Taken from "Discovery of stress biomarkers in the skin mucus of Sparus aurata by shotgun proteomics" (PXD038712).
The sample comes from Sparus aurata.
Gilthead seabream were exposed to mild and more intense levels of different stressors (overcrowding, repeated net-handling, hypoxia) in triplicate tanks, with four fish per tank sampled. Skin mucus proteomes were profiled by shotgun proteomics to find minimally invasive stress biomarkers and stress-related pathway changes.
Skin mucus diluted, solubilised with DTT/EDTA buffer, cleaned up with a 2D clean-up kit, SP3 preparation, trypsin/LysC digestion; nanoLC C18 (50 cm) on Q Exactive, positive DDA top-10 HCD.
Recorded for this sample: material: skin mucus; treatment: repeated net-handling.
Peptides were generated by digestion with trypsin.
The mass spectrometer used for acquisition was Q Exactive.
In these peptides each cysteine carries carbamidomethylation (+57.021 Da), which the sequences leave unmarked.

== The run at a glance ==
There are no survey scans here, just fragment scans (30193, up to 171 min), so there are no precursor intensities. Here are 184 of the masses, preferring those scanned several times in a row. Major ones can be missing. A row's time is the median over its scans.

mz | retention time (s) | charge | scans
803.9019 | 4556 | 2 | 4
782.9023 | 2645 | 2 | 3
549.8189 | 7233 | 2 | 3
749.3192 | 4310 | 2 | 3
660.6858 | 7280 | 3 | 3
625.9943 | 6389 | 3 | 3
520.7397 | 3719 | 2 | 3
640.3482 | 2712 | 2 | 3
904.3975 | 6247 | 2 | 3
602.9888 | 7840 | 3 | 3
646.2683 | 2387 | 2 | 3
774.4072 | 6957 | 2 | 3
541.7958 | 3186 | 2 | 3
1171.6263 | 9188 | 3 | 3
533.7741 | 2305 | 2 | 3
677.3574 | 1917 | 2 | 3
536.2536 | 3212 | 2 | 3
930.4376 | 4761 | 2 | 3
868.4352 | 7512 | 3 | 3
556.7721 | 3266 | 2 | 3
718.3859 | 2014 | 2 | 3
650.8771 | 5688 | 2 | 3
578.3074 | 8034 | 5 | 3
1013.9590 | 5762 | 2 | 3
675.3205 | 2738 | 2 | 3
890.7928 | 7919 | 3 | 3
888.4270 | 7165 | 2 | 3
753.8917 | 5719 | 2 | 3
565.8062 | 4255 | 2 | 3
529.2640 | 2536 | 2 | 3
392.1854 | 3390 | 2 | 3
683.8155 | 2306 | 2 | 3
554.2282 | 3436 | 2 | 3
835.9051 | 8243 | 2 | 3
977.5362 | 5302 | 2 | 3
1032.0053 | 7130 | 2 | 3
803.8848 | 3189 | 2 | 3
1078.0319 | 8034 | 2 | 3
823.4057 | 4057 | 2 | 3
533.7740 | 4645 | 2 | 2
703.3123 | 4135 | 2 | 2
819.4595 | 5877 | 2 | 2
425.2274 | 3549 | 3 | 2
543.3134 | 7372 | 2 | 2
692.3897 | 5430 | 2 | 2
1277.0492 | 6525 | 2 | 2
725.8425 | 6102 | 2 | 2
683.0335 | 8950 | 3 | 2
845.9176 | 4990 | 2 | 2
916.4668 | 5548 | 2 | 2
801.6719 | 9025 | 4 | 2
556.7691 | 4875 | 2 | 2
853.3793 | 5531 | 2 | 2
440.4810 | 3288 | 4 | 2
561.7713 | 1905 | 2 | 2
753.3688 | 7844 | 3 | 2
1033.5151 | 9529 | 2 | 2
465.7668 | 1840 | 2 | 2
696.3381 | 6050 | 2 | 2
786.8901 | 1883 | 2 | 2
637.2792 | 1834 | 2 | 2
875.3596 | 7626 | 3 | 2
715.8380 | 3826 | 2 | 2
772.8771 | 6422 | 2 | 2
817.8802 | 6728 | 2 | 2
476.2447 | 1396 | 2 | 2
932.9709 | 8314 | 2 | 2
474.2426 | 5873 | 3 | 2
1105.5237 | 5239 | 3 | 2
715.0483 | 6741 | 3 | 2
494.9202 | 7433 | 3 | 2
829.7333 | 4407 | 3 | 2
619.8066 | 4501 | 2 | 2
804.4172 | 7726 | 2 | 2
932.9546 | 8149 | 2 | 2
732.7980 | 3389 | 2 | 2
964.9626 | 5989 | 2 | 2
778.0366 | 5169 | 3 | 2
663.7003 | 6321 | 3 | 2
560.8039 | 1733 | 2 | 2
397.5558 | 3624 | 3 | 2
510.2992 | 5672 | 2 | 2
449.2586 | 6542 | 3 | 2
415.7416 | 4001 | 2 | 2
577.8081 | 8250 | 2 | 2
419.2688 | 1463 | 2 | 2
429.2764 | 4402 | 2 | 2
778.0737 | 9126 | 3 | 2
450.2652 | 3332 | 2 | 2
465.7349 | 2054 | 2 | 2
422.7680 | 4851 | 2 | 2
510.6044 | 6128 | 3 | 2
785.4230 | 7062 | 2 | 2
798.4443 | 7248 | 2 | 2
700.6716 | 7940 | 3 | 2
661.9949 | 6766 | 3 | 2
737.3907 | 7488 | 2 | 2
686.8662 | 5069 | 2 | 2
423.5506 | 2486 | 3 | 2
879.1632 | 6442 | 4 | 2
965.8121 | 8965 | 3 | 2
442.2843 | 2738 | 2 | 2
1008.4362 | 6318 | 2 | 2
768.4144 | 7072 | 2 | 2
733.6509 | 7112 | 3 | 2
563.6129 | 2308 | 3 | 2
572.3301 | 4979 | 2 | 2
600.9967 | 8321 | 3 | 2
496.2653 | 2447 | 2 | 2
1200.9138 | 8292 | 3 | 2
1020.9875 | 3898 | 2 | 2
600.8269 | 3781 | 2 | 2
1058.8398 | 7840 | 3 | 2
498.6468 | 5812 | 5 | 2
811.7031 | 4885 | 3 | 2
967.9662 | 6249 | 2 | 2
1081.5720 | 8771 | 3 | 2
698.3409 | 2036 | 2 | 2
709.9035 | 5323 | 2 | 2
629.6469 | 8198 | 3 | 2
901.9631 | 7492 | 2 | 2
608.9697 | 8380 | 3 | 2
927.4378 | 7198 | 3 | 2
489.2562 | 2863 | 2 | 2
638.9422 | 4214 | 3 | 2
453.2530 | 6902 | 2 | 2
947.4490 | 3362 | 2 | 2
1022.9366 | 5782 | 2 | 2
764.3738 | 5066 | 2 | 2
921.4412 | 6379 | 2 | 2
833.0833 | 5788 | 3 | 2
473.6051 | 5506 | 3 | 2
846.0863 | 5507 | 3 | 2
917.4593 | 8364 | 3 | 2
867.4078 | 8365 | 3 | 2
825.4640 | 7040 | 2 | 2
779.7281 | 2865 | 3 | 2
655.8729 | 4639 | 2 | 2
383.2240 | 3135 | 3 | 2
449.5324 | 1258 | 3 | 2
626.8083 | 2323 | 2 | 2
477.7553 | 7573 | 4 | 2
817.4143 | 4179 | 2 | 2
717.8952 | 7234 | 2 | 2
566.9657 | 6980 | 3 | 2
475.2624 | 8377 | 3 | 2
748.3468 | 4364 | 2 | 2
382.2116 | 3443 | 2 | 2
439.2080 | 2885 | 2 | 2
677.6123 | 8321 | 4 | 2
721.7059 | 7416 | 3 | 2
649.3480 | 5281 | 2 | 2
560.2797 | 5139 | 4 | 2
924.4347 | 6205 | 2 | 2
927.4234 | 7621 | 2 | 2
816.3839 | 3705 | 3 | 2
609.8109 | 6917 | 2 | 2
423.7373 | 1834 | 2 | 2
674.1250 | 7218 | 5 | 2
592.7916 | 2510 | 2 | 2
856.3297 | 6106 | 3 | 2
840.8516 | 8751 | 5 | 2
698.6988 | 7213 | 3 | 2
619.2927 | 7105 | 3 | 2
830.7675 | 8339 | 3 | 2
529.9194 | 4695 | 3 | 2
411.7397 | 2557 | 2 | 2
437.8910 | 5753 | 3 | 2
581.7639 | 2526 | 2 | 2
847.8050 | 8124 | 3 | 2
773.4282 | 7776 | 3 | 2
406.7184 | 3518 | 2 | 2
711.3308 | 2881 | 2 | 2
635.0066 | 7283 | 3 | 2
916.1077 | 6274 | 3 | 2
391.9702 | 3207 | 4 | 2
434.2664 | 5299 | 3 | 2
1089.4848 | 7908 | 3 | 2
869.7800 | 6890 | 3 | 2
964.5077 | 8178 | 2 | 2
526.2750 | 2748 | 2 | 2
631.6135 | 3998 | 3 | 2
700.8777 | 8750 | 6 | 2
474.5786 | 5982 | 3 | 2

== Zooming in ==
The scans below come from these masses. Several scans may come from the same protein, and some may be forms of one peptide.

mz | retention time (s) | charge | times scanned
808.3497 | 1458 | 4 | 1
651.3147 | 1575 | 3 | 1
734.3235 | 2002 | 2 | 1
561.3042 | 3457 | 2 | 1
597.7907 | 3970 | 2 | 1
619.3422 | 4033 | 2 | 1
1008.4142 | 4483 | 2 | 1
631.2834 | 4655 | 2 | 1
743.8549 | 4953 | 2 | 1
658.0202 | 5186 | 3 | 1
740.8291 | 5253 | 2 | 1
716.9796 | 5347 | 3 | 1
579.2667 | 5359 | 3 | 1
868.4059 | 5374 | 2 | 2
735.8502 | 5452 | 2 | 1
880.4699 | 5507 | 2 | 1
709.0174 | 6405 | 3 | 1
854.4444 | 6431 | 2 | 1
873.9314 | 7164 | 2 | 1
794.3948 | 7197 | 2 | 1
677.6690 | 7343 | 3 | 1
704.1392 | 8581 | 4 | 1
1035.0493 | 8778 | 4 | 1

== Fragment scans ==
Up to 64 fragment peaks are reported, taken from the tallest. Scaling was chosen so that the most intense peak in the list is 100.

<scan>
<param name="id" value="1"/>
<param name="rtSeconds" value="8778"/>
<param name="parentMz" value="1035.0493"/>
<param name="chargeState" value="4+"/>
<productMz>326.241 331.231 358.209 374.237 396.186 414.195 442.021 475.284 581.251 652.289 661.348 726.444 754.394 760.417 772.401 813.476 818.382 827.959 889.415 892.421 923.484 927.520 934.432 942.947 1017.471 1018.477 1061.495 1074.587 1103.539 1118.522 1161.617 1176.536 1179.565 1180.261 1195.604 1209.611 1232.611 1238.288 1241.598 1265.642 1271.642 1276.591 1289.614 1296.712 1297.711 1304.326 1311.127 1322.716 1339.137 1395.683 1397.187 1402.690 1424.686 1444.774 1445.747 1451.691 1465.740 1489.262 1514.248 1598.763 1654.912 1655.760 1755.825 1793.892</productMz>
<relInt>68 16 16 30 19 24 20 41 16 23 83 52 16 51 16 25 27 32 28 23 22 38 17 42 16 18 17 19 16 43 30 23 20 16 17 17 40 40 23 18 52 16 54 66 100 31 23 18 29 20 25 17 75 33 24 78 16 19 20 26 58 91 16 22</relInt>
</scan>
Identified fragments: y3 +AIK = 331.231; y7 = 726.444; y8 +S = 813.476; y9 +N = 927.520; y10 +F = 1074.587; y11 +S = 1161.617; y17 = 1793.892; y26^2+ = 1339.137; y27^2+ +I = 1395.683; y34^3+ = 1180.261; y36^3+ +SS = 1238.288; y38^3+ +VV = 1304.326; b3 +ILV = 326.241
Proposed peptide: ILVVSSTGQLLHVIGGPESGRQDGDLFEASFNSPQGLAIK, probable, 90%

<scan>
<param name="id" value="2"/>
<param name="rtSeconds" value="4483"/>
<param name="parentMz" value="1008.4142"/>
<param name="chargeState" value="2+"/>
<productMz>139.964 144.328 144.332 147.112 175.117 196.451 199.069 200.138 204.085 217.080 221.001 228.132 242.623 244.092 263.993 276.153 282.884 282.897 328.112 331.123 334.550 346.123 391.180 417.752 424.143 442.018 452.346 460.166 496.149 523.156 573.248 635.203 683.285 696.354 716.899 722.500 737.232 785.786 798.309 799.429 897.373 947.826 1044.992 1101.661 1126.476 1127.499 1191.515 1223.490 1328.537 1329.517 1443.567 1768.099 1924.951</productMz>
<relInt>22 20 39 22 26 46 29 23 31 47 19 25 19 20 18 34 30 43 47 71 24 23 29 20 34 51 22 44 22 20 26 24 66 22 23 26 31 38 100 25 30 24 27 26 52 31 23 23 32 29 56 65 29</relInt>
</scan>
Identified fragments: y1 +K = 147.112; y2 +E = 276.153; y3 +D = 391.180; y5 +YE = 683.285; y6 +D = 798.309; y7 +V = 897.373; y9 +TQ = 1126.476; y11 +SD = 1328.537; y12 +D = 1443.567; b2 +(+42.01)-SS = 217.080; b3 +E = 346.123; b4 +N = 460.166; b5 +L = 573.248; y10-H2O = 1223.490; b2-H2O = 199.069; b3-H2O = 328.112; int(SEN) = 331.123
Proposed peptide: (+42.01)-SSENLDSDTQVDYEDEK, confident, 99%

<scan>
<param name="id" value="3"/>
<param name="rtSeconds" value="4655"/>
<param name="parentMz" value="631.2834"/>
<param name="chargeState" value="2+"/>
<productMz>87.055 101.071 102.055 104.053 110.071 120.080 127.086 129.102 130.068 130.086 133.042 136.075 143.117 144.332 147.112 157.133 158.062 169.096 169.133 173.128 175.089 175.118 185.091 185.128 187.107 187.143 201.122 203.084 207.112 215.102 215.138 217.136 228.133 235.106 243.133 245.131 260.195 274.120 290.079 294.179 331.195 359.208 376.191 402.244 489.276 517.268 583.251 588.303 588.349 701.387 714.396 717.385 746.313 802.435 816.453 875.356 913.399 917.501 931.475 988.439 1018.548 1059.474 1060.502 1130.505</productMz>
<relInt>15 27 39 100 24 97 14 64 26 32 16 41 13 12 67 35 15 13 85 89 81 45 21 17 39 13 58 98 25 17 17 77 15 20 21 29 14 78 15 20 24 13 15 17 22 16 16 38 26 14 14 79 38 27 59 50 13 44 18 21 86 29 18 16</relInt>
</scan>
Identified fragments: y1 +K = 147.112; y2 +F = 294.179; y4 +CE = 583.251; y5 +Y = 746.313; y6 +E = 875.356; y7 +I = 988.439; y8 +A = 1059.474; y9 +A = 1130.505; b2 +MA = 203.084; b3 +A = 274.120; y1-H2O = 129.102; y1-NH3 = 130.086; a2 = 175.089; imm. E = 102.055; imm. M = 104.053; imm. F = 120.080; imm. C(cam) = 133.042; imm. Y = 136.075
Proposed peptide: MAAIEYCEFK, confident, 99%
Likely also present: SLEETLADVQR [z=2] - y1 = 175.118; b2 = 201.122; y3 = 402.244; y4 = 517.268; y5 = 588.303; y6 = 701.387; y7 = 802.435; y8 = 931.475

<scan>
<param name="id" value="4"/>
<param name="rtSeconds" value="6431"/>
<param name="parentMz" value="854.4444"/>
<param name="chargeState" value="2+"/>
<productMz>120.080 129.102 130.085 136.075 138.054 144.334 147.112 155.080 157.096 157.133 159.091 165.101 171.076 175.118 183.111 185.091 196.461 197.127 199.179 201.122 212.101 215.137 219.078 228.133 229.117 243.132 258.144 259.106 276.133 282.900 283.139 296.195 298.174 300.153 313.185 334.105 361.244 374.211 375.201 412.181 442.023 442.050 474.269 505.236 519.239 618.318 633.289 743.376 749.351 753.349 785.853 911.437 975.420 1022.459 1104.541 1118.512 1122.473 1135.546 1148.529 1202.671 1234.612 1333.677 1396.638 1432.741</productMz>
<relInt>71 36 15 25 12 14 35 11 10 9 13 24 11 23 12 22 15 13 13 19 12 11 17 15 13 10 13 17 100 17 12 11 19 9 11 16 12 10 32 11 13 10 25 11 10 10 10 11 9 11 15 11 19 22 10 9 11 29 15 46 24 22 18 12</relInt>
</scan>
Identified fragments: y1 +K = 147.112; y4 +DEQ = 519.239; y9 = 1022.459; y10 +L = 1135.546; y11 +V = 1234.612; y12 +V = 1333.677; y13 +V = 1432.741; b2 +FQ = 276.133; b3 +V = 375.201; b4 +V = 474.269; y1-H2O = 129.102; y1-NH3 = 130.085; y2-NH3 = 258.144; y10-NH3 = 1118.512; b2-NH3 = 259.106; imm. F = 120.080
Proposed peptide: FQVVVLTDSSLDEQK, confident, 99%

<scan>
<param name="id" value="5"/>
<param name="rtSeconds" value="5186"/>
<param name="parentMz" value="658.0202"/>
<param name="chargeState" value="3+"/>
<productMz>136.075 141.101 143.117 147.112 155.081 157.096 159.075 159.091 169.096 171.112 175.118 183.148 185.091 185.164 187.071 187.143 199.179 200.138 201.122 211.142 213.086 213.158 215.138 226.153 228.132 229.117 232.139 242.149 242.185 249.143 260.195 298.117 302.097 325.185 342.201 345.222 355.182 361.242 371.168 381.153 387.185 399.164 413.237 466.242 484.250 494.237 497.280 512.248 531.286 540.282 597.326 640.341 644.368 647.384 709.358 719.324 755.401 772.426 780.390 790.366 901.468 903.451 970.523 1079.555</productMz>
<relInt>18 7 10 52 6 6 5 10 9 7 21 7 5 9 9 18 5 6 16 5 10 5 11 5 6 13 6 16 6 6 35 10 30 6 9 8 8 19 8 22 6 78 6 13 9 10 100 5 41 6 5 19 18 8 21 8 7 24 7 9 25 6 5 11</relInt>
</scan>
Identified fragments: y1 +R = 175.118; y4 +PPQ = 497.280; y4^2+ = 249.143; y6 +PD = 709.358; y6^2+ = 355.182; y7 +A = 780.390; b2 +KP = 226.153; b10 = 1079.555; b10^2+ = 540.282; imm. W = 159.091
Proposed peptide: KPWPITGGQNLAPDPPQR, probable, 90%

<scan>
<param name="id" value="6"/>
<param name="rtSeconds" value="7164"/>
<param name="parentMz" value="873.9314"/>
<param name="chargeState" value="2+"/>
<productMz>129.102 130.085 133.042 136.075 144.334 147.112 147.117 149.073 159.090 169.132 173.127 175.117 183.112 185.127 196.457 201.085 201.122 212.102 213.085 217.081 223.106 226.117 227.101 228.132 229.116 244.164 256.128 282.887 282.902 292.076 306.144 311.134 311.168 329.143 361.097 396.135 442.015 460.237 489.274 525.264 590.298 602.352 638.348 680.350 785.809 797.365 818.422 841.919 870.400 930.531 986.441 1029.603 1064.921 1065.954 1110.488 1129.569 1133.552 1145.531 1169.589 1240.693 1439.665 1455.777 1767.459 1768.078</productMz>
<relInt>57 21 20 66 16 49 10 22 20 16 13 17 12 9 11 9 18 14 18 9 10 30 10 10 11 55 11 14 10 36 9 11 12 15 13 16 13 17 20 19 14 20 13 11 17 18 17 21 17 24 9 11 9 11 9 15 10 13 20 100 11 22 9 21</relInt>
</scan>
Identified fragments: y1 +R = 175.117; y4 +SNI = 489.274; y5 +L = 602.352; y8 +SQL = 930.531; y9 +V = 1029.603; y11 +PN = 1240.693; y13 +SQ = 1455.777; b2 +MC = 292.076; b3-H2O = 361.097; int(PNV) = 311.168; imm. C(cam) = 133.042
Proposed peptide: MCSQPNVSQLLSNIR, confident, 99%

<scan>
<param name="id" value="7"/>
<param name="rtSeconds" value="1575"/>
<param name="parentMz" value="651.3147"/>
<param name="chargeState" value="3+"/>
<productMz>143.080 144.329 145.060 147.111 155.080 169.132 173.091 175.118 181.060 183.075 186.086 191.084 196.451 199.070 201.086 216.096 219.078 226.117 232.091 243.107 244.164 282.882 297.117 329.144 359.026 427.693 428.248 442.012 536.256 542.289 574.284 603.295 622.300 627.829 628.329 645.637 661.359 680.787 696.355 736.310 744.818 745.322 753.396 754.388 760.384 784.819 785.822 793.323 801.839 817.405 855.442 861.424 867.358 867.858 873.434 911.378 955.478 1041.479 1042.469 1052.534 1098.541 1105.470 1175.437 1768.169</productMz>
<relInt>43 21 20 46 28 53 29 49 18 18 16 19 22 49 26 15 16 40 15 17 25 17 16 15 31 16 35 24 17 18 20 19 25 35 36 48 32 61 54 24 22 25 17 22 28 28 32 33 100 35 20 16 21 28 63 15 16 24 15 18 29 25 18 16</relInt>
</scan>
Identified fragments: y1 +R = 175.118; y7 = 661.359; y9 +PD = 873.434; y11 +PQ = 1098.541; y12^2+ +R = 627.829; y13^2+ +H = 696.355; y14^2+ +Q = 760.384; y15^2+ +N = 817.405; y16^3+ +S = 574.284; y17^3+ +S = 603.295; y18^3+ +G = 622.300; b2 +SG = 145.060; b3 +S = 232.091; b8^2+ = 427.693; b15-NH3^2+ = 745.322; prec-NH3^3+ = 645.637; int(GAS) = 216.096; y12^2+ M+1 = 628.329
Proposed peptide: SGSSNQHRPQPDGASSALR, confident, 99%

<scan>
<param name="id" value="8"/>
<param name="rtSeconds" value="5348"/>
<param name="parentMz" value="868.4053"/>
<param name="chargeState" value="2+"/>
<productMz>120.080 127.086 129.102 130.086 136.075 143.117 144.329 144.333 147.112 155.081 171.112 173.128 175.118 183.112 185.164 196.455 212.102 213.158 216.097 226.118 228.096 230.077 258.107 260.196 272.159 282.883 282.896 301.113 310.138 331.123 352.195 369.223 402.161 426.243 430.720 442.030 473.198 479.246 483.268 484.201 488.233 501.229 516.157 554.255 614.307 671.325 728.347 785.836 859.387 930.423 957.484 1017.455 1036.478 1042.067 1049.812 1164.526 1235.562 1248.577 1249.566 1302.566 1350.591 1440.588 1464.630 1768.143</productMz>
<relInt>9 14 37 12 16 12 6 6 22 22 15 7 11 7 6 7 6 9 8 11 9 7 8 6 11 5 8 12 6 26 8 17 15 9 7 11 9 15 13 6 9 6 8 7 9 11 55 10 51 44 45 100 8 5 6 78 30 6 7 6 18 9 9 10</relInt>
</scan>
Identified fragments: y1 +R = 175.118; y3 +PP = 369.223; y4 +G = 426.243; y5 +G = 483.268; y6 +M = 614.307; y7 +G = 671.325; y8 +G = 728.347; y9 +M = 859.387; y10 +A = 930.423; y11 +S = 1017.455; y12 +F = 1164.526; y13 +A = 1235.562; y14 +D = 1350.591; b2 +VA = 171.112; b3 +T = 272.159; b5 +ND = 501.229; b16 = 1464.630; y3-NH3 = 352.195; b5-NH3 = 484.201; b6-H2O = 554.255; a2 = 143.117; int(GP-CO) = 127.086; int(GP) = 155.081; int(GGP) = 212.102; int(TN) = 216.097; int(ND) = 230.077; int(NDA) = 301.113; int(TND) = 331.123; int(ATND) = 402.161; imm. F = 120.080
Proposed peptide: VATNDAFSAMGGMGGPPR, probable, 90%

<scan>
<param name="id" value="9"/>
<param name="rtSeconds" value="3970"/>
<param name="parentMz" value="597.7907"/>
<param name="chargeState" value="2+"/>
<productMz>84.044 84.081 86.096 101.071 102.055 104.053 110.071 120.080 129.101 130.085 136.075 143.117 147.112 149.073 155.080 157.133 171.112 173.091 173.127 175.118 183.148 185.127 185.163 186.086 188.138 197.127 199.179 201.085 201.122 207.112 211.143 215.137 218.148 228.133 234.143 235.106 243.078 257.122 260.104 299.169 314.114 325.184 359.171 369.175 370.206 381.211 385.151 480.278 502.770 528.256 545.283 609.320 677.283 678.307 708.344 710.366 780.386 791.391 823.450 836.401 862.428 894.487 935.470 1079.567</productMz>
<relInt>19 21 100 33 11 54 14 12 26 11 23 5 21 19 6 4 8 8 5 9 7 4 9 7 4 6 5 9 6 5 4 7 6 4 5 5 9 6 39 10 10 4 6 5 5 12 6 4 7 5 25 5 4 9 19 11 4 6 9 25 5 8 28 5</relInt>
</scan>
Identified fragments: y1 +R = 175.118; y4 +PCI = 545.283; y5 +Y = 708.344; y6 +Q = 836.401; y7 +V = 935.470; b2 +MQ = 260.104; b3 +V = 359.171; y4-NH3 = 528.256; b2-NH3 = 243.078; int(QV) = 228.133; imm. Q-NH3 = 84.044; imm. L/I = 86.096; imm. Q = 101.071; imm. M = 104.053; imm. Y = 136.075
Proposed peptide: MQVQYPCIR, confident, 99%

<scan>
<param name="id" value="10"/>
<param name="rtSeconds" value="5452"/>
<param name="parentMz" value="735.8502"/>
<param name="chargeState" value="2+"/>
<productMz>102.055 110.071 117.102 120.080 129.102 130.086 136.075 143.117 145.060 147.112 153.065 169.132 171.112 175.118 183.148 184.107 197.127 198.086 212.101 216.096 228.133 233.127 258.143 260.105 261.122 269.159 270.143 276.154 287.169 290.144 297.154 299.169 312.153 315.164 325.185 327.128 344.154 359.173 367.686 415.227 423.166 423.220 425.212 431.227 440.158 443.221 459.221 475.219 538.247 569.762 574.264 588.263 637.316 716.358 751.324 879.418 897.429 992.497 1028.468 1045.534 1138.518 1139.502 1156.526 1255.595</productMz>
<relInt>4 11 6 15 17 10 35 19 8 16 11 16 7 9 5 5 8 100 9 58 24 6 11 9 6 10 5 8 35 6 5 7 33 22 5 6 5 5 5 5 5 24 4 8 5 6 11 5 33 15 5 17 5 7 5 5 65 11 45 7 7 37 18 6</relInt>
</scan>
Identified fragments: y1 +K = 147.112; y2 +E = 276.154; y3 +F = 423.220; y4 +D = 538.247; y5 +V = 637.316; y6^2+ +P = 367.686; y7 +Y = 897.429; y8 +M = 1028.468; y9 +Q = 1156.526; y10 +V = 1255.595; b2 +GS = 145.060; b3 +A = 216.096; b4 +V = 315.164; b5 +Q = 443.221; b6 +M = 574.264; y1-H2O = 129.102; y1-NH3 = 130.086; y2-H2O = 258.143; y6-H2O = 716.358; y6-NH3^2+ = 359.173; y7-H2O = 879.418; y9-H2O = 1138.518; y9-NH3 = 1139.502; y9-H2O^2+ = 569.762; b3-H2O = 198.086; b4-H2O = 297.154; b5-H2O = 425.212; a4 = 287.169; a5 = 415.227; int(AV-CO) = 143.117; int(PV-CO) = 169.132; int(AV) = 171.112; int(PV) = 197.127; int(VQ) = 228.133; int(YP-CO) = 233.127; int(QM) = 260.105; int(YP) = 261.122; int(AVQ) = 299.169; int(PVD) = 312.153; int(QMY) = 423.166; int(PVDF) = 459.221; int(PVDFE) = 588.263; imm. E = 102.055; imm. F = 120.080; imm. Y = 136.075
Proposed peptide: GSAVQMYPVDFEK, confident, 99%

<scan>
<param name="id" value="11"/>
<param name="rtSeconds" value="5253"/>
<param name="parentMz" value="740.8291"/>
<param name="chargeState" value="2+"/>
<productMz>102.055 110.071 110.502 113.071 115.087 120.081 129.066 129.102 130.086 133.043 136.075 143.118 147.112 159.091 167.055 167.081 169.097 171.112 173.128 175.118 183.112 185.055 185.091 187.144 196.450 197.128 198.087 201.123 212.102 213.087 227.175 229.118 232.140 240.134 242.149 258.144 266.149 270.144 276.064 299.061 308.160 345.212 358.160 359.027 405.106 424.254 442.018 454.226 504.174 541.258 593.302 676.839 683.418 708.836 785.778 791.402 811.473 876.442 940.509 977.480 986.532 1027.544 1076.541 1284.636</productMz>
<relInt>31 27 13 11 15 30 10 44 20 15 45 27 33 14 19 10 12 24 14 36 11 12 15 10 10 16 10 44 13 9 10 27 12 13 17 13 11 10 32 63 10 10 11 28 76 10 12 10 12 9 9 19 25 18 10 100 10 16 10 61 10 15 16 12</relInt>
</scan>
Identified fragments: y1 +R = 175.118; y6 = 791.402; y7 +W = 977.480; y8 +V = 1076.541; b2 +CD = 276.064; b3 +E = 405.106; b4 +V = 504.174; a1 = 133.043; imm. E = 102.055; imm. Y = 136.075; imm. W = 159.091
Proposed peptide: CDEVWPYQEVR, confident, 99%

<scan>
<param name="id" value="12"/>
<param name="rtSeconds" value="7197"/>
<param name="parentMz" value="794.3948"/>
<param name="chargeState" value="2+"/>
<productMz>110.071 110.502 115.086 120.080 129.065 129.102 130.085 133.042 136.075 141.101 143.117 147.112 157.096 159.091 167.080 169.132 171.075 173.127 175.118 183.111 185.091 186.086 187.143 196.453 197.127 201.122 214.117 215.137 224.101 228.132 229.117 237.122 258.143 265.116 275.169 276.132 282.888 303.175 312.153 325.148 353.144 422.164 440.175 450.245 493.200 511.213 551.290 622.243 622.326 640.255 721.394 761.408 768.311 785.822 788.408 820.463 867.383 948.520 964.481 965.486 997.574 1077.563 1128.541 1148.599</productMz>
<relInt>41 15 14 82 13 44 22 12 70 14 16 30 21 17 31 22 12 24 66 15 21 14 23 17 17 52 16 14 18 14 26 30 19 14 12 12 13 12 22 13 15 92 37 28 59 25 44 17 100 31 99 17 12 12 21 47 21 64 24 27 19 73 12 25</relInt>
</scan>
Identified fragments: y1 +R = 175.118; y2 +Q = 303.175; y3 +F = 450.245; y4 +T = 551.290; y5 +A = 622.326; y6 +V = 721.394; y7 +V = 820.463; y8 +Q = 948.520; y9 +E = 1077.563; y10 +A = 1148.599; b4 = 353.144; b5 +S = 440.175; b6 +A = 511.213; b7 +E = 640.255; b8 +Q = 768.311; b9 +V = 867.383; b5-H2O = 422.164; b6-H2O = 493.200; b7-H2O = 622.243; a2 = 171.075; a4 = 325.148; int(PS-CO) = 157.096; int(PS-H2O) = 167.080; int(PS) = 185.091; int(QV) = 228.132; int(FQ) = 276.132; imm. F = 120.080
Proposed peptide: (-17.03)-QSGPSAEQVVATFQR, confident, 99%

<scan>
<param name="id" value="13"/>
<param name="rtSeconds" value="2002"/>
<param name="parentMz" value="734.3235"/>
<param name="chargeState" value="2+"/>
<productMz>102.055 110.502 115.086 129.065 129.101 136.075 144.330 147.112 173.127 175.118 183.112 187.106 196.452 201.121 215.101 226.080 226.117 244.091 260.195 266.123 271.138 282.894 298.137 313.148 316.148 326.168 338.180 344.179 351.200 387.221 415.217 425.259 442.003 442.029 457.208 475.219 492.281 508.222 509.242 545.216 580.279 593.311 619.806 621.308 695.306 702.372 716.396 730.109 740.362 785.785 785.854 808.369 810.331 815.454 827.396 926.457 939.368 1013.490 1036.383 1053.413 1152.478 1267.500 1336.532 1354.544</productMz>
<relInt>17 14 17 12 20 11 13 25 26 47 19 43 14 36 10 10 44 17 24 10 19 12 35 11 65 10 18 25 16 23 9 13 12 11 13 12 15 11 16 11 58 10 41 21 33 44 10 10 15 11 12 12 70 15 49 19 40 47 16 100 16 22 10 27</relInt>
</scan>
Identified fragments: y1 +R = 175.118; y2 +Y = 338.180; y4 +GN = 509.242; y5 +A = 580.279; y6 +D = 695.306; y7 +D = 810.331; y8 +E = 939.368; y9 +N = 1053.413; y10 +V = 1152.478; y11 +D = 1267.500; y12 +S = 1354.544; b2 +IS = 201.121; b3 +D = 316.148; b4 +V = 415.217; y9-NH3 = 1036.383; y12-H2O = 1336.532; b2-H2O = 183.112; b3-H2O = 298.137; a2 = 173.127; a4 = 387.221; int(AG) = 129.065; int(DV-CO) = 187.106; int(DV) = 215.101; int(NE-H2O) = 226.080; int(NE) = 244.091; imm. E = 102.055; imm. Y = 136.075
Proposed peptide: ISDVNEDDAGNYR, confident, 99%

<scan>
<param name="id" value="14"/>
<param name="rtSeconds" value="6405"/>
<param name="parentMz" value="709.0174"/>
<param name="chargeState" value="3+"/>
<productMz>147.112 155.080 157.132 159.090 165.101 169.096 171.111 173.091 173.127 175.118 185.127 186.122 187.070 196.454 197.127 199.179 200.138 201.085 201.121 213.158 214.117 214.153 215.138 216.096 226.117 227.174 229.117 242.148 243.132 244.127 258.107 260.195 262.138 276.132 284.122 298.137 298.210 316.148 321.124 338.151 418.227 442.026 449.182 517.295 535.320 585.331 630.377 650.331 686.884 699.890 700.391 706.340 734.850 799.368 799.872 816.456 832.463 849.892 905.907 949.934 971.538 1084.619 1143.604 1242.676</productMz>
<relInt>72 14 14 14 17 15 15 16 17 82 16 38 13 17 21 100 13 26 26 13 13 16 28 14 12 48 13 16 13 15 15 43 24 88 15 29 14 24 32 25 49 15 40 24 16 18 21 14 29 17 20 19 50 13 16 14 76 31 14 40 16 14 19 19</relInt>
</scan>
Identified fragments: y1 +K = 147.112; y2 +D = 262.138; y4 +GV = 418.227; y5 +V = 517.295; y6 +L = 630.377; y7 +W = 816.456; y12^2+ = 706.340; y13^2+ +G = 734.850; y14^2+ +E = 799.368; y15^2+ +T = 849.892; y17^2+ +AE = 949.934; b2 +IL = 227.174; b3 +A = 298.210; y2-H2O = 244.127; y16-NH3^2+ = 905.907; a2 = 199.179; int(EGP) = 284.122; imm. W = 159.090; y14^2+ M+1 = 799.872
Proposed peptide: ILAETEGPCSNHWLVGVDK, confident, 99%

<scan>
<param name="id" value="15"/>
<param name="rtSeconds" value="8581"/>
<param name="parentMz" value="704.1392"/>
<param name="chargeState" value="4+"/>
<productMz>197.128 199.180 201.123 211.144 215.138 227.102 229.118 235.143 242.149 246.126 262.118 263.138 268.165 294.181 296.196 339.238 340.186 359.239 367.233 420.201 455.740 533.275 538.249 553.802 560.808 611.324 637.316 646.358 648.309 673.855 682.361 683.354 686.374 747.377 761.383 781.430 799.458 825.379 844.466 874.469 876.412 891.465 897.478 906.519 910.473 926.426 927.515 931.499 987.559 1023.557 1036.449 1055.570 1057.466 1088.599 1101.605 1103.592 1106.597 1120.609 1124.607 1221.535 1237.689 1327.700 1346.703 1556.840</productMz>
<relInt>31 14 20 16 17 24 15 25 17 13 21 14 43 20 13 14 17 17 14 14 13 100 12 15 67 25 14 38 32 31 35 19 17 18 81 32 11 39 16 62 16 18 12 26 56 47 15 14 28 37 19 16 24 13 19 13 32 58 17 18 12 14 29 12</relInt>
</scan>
Identified fragments: y3 +LAR = 359.239; y5 +HD = 611.324; y6 +A = 682.361; y7 +V = 781.430; y8 +E = 910.473; y8^2+ = 455.740; y9 +L = 1023.557; y10 +P = 1120.609; y10^2+ = 560.808; y12 +PE = 1346.703; y12^2+ = 673.855; y14 +PL = 1556.840; y21^2+ = 1103.592; b3 +APV = 268.165; b4 +V = 367.233; a4 = 339.238; int(GIA) = 242.149; int(PVV) = 296.196; int(LPE) = 340.186
Proposed peptide: APVVGIAVLDGHGAPLPEPLEVAHDLAR, probable, 90%
Likely also present: LKLESDLQQMTGMVEDFK [z=3] - y2 = 294.181; y4 = 538.249; y5 = 637.316; b6 = 686.374; b7 = 799.458; y7 = 825.379; y8 = 926.426; b8 = 927.515; b9 = 1055.570; y9 = 1057.466

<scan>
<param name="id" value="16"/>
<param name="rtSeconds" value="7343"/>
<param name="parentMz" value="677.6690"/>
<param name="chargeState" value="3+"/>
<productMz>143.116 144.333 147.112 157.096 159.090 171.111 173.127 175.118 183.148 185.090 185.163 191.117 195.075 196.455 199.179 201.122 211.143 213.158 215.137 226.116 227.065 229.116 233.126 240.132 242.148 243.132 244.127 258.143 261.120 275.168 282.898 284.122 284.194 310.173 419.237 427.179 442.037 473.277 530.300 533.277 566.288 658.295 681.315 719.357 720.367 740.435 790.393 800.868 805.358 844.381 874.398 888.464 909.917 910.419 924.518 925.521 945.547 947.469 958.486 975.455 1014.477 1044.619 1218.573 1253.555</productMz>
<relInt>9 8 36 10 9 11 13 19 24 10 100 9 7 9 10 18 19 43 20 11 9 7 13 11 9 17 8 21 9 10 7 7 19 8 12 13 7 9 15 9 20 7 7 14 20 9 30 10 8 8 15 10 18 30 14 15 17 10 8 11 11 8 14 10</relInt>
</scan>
Identified fragments: y1 +K = 147.112; y2 +Q = 275.168; y4 +YQ = 566.288; y5 +D = 681.315; y6 +Y = 844.381; y8 +GL = 1014.477; y10 +GF = 1218.573; y14^2+ = 800.868; y15^2+ +F = 874.398; y16^2+ +A = 909.917; b2 +LV = 213.158; b3 +A = 284.194; y2-NH3 = 258.143; a2 = 185.163; y16^2+ M+1 = 910.419
Proposed peptide: LVAFGTSHGFGLYDYQQK, confident, 99%

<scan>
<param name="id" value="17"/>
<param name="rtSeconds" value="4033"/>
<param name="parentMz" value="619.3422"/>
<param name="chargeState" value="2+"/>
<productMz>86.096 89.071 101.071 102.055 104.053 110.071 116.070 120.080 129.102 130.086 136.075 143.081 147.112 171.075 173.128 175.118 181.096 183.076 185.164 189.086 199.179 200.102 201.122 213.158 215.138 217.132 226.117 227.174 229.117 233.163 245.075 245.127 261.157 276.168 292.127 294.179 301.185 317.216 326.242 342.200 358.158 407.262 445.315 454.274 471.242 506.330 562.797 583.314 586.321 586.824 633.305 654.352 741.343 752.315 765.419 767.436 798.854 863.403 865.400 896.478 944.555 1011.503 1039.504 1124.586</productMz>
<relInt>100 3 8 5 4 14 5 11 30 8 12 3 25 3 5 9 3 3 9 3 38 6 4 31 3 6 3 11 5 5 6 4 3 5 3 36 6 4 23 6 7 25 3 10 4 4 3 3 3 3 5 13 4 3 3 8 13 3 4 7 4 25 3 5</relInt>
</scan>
Identified fragments: y1 +K = 147.112; y3 +GI = 317.216; y4 +H = 454.274; y5 +E = 583.314; y6 +A = 654.352; y7 +I = 767.436; y8 +E = 896.478; y9 +D = 1011.503; y10 +L = 1124.586; y10^2+ = 562.797; b2 +IL = 227.174; b3 +D = 342.200; b4 +E = 471.242; y1-H2O = 129.102; y1-NH3 = 130.086; a2 = 199.179; int(LD-CO) = 201.122; int(LD) = 229.117; int(DE) = 245.075; int(LDE) = 358.158; imm. L/I = 86.096; imm. E = 102.055; imm. H = 110.071
Proposed peptide: ILDEIAEHGIK, confident, 99%

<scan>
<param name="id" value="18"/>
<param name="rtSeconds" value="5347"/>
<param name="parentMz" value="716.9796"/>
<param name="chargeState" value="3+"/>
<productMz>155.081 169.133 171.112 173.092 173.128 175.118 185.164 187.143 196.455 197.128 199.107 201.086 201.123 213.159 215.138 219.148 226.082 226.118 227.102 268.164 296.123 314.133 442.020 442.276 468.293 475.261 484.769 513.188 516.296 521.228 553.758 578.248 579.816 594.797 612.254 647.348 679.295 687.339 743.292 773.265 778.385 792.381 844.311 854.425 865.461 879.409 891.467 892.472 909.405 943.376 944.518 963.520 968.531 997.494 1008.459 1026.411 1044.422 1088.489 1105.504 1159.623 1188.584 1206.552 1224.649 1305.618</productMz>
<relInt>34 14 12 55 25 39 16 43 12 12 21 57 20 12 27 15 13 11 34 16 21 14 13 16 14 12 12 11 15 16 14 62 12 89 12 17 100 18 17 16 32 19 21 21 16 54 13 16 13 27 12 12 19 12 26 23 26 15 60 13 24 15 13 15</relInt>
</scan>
Identified fragments: y1 +R = 175.118; y3 +WC = 521.228; y4 +G = 578.248; y5 +T = 679.295; y6 +L = 792.381; y7 +S = 879.409; y8 +E = 1008.459; y9 +P = 1105.504; y10 +T = 1206.552; y11 +V = 1305.618; y16^2+ = 909.405; b2 +AE = 201.086; b7 = 773.265; b8 +A = 844.311; b9 +V = 943.376; b10 +T = 1044.422; y9-NH3 = 1088.489; b10-H2O = 1026.411; a2 = 173.092; int(AV) = 171.112; int(VT-CO) = 173.128; int(LT-CO) = 187.143; int(LT-H2O) = 197.128; int(TP) = 199.107; int(VT) = 201.123; int(LT) = 215.138; int(PE) = 227.102; int(PES-H2O) = 296.123; int(PES) = 314.133
Proposed peptide: AEMSCGHAVTPESLTGWCR, confident, 99%

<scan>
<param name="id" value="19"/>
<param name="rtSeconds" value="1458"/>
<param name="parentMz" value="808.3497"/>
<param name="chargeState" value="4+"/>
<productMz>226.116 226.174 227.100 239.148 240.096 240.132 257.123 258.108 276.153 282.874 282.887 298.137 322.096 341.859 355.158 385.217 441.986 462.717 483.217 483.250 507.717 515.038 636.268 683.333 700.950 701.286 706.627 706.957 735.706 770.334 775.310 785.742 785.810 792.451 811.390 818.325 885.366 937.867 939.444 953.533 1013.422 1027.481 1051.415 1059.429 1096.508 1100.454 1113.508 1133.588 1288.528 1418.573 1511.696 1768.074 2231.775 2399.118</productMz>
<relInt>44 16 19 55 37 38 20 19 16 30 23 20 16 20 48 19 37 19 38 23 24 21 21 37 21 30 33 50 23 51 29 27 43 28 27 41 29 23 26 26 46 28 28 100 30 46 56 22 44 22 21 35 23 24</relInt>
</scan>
Identified fragments: y2 +EK = 276.153; y7 = 770.334; y8 +D = 885.366; y10 +GA = 1013.422; y11 +S = 1100.454; y13 +TS = 1288.528; y16^2+ +SME = 818.325; y20^2+ = 1059.429; y20^3+ = 706.627; b4 = 483.250; b6 +AE = 683.333; b7 +Q = 811.390; b8 +Q = 939.444; b10 +SS = 1113.508; y18-H2O^2+ = 937.867; b2-H2O = 239.148; b2-NH3 = 240.132; int(QP) = 226.116; int(PE) = 227.100; int(EQ-H2O) = 240.096; int(QQ) = 257.123; int(EQ) = 258.108; int(PEA) = 298.137; int(QPE) = 355.158; int(PQEQ) = 483.217; int(PQEQSM) = 701.286; y20^3+ M+1 = 706.957
Proposed peptide: KQPEAEQQSSPQEQSMETSSGADGGHDQEK, probable, 90%

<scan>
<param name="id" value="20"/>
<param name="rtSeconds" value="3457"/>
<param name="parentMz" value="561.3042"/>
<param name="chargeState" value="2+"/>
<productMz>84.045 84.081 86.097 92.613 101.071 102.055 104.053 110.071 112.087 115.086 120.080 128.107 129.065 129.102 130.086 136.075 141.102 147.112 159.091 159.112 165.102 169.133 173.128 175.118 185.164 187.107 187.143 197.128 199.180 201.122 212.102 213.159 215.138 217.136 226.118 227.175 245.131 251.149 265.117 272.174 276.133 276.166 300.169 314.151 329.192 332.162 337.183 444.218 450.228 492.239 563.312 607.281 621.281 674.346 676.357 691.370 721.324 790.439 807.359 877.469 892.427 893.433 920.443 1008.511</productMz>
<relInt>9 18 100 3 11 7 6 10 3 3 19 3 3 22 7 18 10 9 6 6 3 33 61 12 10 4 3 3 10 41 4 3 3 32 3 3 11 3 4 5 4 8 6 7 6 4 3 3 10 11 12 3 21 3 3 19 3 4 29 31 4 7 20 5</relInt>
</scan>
Identified fragments: y1 +R = 175.118; y4 +STS = 450.228; y5 +L = 563.312; y6 +Q = 691.370; y7 +V = 790.439; y8 +S = 877.469; y9 +M = 1008.511; b2 +LM = 245.131; b3 +S = 332.162; y6-NH3 = 674.346; y6-H2O^2+ = 337.183; b3-H2O = 314.151; a2 = 217.136; imm. Q-NH3 = 84.045; imm. L/I = 86.097; imm. Q = 101.071; imm. M = 104.053; imm. R-NH3 = 112.087
Proposed peptide: LMSVQLSTSR, confident, 99%
Likely also present: TVIWESETR [z=2] - b2 = 201.122; y2 = 276.166; y4 = 492.239; y5 = 621.281; y6 = 807.359; y7 = 920.443

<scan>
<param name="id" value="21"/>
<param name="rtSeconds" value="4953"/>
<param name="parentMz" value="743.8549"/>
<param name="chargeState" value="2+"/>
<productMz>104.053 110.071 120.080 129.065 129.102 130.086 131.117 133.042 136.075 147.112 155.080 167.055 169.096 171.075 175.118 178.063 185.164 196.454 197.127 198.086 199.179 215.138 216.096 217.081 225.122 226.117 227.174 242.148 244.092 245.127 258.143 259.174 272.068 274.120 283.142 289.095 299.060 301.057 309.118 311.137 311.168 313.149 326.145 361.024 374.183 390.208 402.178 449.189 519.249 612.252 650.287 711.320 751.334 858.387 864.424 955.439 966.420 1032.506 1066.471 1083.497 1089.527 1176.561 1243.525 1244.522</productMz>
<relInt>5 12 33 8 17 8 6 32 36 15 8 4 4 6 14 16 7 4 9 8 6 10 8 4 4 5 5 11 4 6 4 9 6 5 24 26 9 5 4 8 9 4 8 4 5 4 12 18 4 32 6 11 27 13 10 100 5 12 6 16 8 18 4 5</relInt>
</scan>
Identified fragments: y1 +R = 175.118; y3 +NT = 390.208; y4 +E = 519.249; y5 +M = 650.287; y6 +T = 751.334; y7 +I = 864.424; y9 +PA = 1032.506; y10 +G = 1089.527; y11 +S = 1176.561; b2 +YF = 311.137; a2 = 283.142; int(GPA) = 226.117; int(SGPA) = 313.149; imm. M = 104.053; imm. F = 120.080; imm. Y = 136.075
Proposed peptide: YFSGPAITMENTR, confident, 99%

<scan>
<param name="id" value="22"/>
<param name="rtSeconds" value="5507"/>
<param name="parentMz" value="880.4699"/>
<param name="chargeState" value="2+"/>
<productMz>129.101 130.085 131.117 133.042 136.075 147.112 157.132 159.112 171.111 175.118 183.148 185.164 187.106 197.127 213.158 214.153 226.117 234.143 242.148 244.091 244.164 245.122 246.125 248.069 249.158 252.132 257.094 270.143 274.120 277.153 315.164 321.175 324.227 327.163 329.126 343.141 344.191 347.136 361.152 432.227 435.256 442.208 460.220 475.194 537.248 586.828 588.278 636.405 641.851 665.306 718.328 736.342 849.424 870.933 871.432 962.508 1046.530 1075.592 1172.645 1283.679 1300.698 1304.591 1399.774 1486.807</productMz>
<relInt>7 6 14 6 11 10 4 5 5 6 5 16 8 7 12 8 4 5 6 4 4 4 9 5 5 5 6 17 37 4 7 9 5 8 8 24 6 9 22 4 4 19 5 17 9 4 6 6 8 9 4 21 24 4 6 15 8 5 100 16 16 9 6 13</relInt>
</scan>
Identified fragments: y1 +K = 147.112; y2 +S = 234.143; y3 +S = 321.175; y5 +SE = 537.248; y6 +Q = 665.306; y7 +A = 736.342; y8 +L = 849.424; y9 +L = 962.508; y10 +I = 1075.592; y11 +P = 1172.645; y11^2+ = 586.828; y12 +Q = 1300.698; y13 +V = 1399.774; y14 +S = 1486.807; b2 +IC = 274.120; b3 +S = 361.152; b4 +V = 460.220; b5 +Q = 588.278; y1-H2O = 129.101; y1-NH3 = 130.085; y7-H2O = 718.328; y12-NH3 = 1283.679; y12-H2O^2+ = 641.851; b3-H2O = 343.141; b4-H2O = 442.208; a2 = 246.125; a4 = 432.227; int(SV-CO) = 159.112; int(SV) = 187.106; int(QP) = 226.117; int(CS) = 248.069; int(SVQ) = 315.164; int(PIL) = 324.227; int(CSV-H2O) = 329.126; int(CSV) = 347.136; int(CSVQ) = 475.194; int(PILLAQ) = 636.405; imm. C(cam) = 133.042
Proposed peptide: ICSVQPILLAQSESSK, confident, 99%

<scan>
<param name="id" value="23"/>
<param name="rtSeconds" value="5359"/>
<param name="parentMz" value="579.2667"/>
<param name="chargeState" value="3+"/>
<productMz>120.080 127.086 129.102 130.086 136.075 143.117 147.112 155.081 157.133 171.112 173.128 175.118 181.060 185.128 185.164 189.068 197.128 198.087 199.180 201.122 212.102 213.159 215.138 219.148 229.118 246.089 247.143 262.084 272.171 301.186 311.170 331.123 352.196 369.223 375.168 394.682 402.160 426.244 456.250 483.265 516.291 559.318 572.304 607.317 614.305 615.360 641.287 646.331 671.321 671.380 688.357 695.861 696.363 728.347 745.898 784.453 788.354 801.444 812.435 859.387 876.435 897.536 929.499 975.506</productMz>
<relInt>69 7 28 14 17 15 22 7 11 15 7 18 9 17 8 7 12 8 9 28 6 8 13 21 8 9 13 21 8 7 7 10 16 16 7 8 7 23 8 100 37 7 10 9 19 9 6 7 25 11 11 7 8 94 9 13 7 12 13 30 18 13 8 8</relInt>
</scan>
Same neutral mass as scan 8, in a different charge state and at about the same time. The peaks in common include scan 8's y1, y3, y4, y5, y6, y7, y8 and y9.
Identified fragments: y1 +R = 175.118; y2 +P = 272.171; y3 +P = 369.223; y4 +G = 426.244; y5 +G = 483.265; y6 +M = 614.305; y7 +G = 671.321; y8 +G = 728.347; y9 +M = 859.387; b2 +VA = 171.112; y3-NH3 = 352.196; b8-H2O = 788.354; a2 = 143.117; int(GP-CO) = 127.086; int(GP) = 155.081; int(MG) = 189.068; int(GGP) = 212.102; int(MGG) = 246.089; int(TND) = 331.123; int(ATND) = 402.160; imm. F = 120.080
Proposed peptide: VATNDAFSAMGGMGGPPR, confident, 99%
Likely also present: NM(+15.99)LLVGVDGPK [z=2] - y1 = 147.112; b2 = 262.084; y3 = 301.186; b3 = 375.168; y6 = 572.304; y8 = 784.453; y9 = 897.536

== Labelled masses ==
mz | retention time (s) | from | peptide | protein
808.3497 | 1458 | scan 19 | KQPEAEQQSSPQEQSMETSSGADGGHDQEK | TRMT6
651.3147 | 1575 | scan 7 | SGSSNQHRPQPDGASSALR | LLGL2
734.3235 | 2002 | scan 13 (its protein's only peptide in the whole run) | ISDVNEDDAGNYR | NRCAM (rests on one peptide)
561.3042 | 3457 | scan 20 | LMSVQLSTSR | RNA-binding protein 14 (A0A671VF54)
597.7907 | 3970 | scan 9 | MQVQYPCIR | LLGL2
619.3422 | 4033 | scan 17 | ILDEIAEHGIK | Zgc:63587 (A0A671TJX2)
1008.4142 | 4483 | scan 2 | (+42.01)-SSENLDSDTQVDYEDEK | ENSA
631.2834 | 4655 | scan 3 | MAAIEYCEFK | si:ch211-212k18.15
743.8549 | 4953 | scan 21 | YFSGPAITMENTR | UBE4B
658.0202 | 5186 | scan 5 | KPWPITGGQNLAPDPPQR | LLGL2
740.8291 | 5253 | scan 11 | CDEVWPYQEVR | si:ch211-212k18.15
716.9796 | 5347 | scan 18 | AEMSCGHAVTPESLTGWCR | si:ch211-212k18.15
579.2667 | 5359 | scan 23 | VATNDAFSAMGGMGGPPR | FUBP1
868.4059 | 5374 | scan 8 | VATNDAFSAMGGMGGPPR | FUBP1
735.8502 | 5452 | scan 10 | GSAVQMYPVDFEK | uba7
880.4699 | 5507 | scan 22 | ICSVQPILLAQSESSK | Uncharacterized LOC115578787 (A0A671VS94)
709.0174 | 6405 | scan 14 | ILAETEGPCSNHWLVGVDK | NAGK
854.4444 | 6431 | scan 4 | FQVVVLTDSSLDEQK | uba7
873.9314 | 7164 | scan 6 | MCSQPNVSQLLSNIR | UBE4B
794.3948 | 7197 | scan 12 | (-17.03)-QSGPSAEQVVATFQR | PFDN2
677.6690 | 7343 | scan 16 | LVAFGTSHGFGLYDYQQK | LLGL2
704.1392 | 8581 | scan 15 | APVVGIAVLDGHGAPLPEPLEVAHDLAR | LLGL2
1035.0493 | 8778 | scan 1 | ILVVSSTGQLLHVIGGPESGRQDGDLFEASFNSPQGLAIK | NHLRC2

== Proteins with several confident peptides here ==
- Scans 3, 11 and 18: 3 peptides of Probable E3 ubiquitin-protein ligase ARI5 (si:ch211-212k18.15, A0A671V2J0). These scans cover residues 64-82, 105-115 and 135-144 of its 296 residues.
- Scans 4 and 10: 2 peptides of E1 ubiquitin-activating enzyme (uba7, A0A671XK77). These scans cover residues 113-127 and 800-812 of its 1012 residues.
- Scans 5, 7, 9, 15 and 16: 5 peptides of LLGL scribble cell polarity complex component 2 (LLGL2, A0A671VEE8). These scans cover residues 412-429, 596-613, 786-813, 895-903 and 953-971 of its 1013 residues.
- Scans 6 and 21: 2 peptides of Ubiquitin conjugation factor E4 B (UBE4B, A0A671V0X1). These scans cover residues 524-538 and 688-700 of its 1380 residues.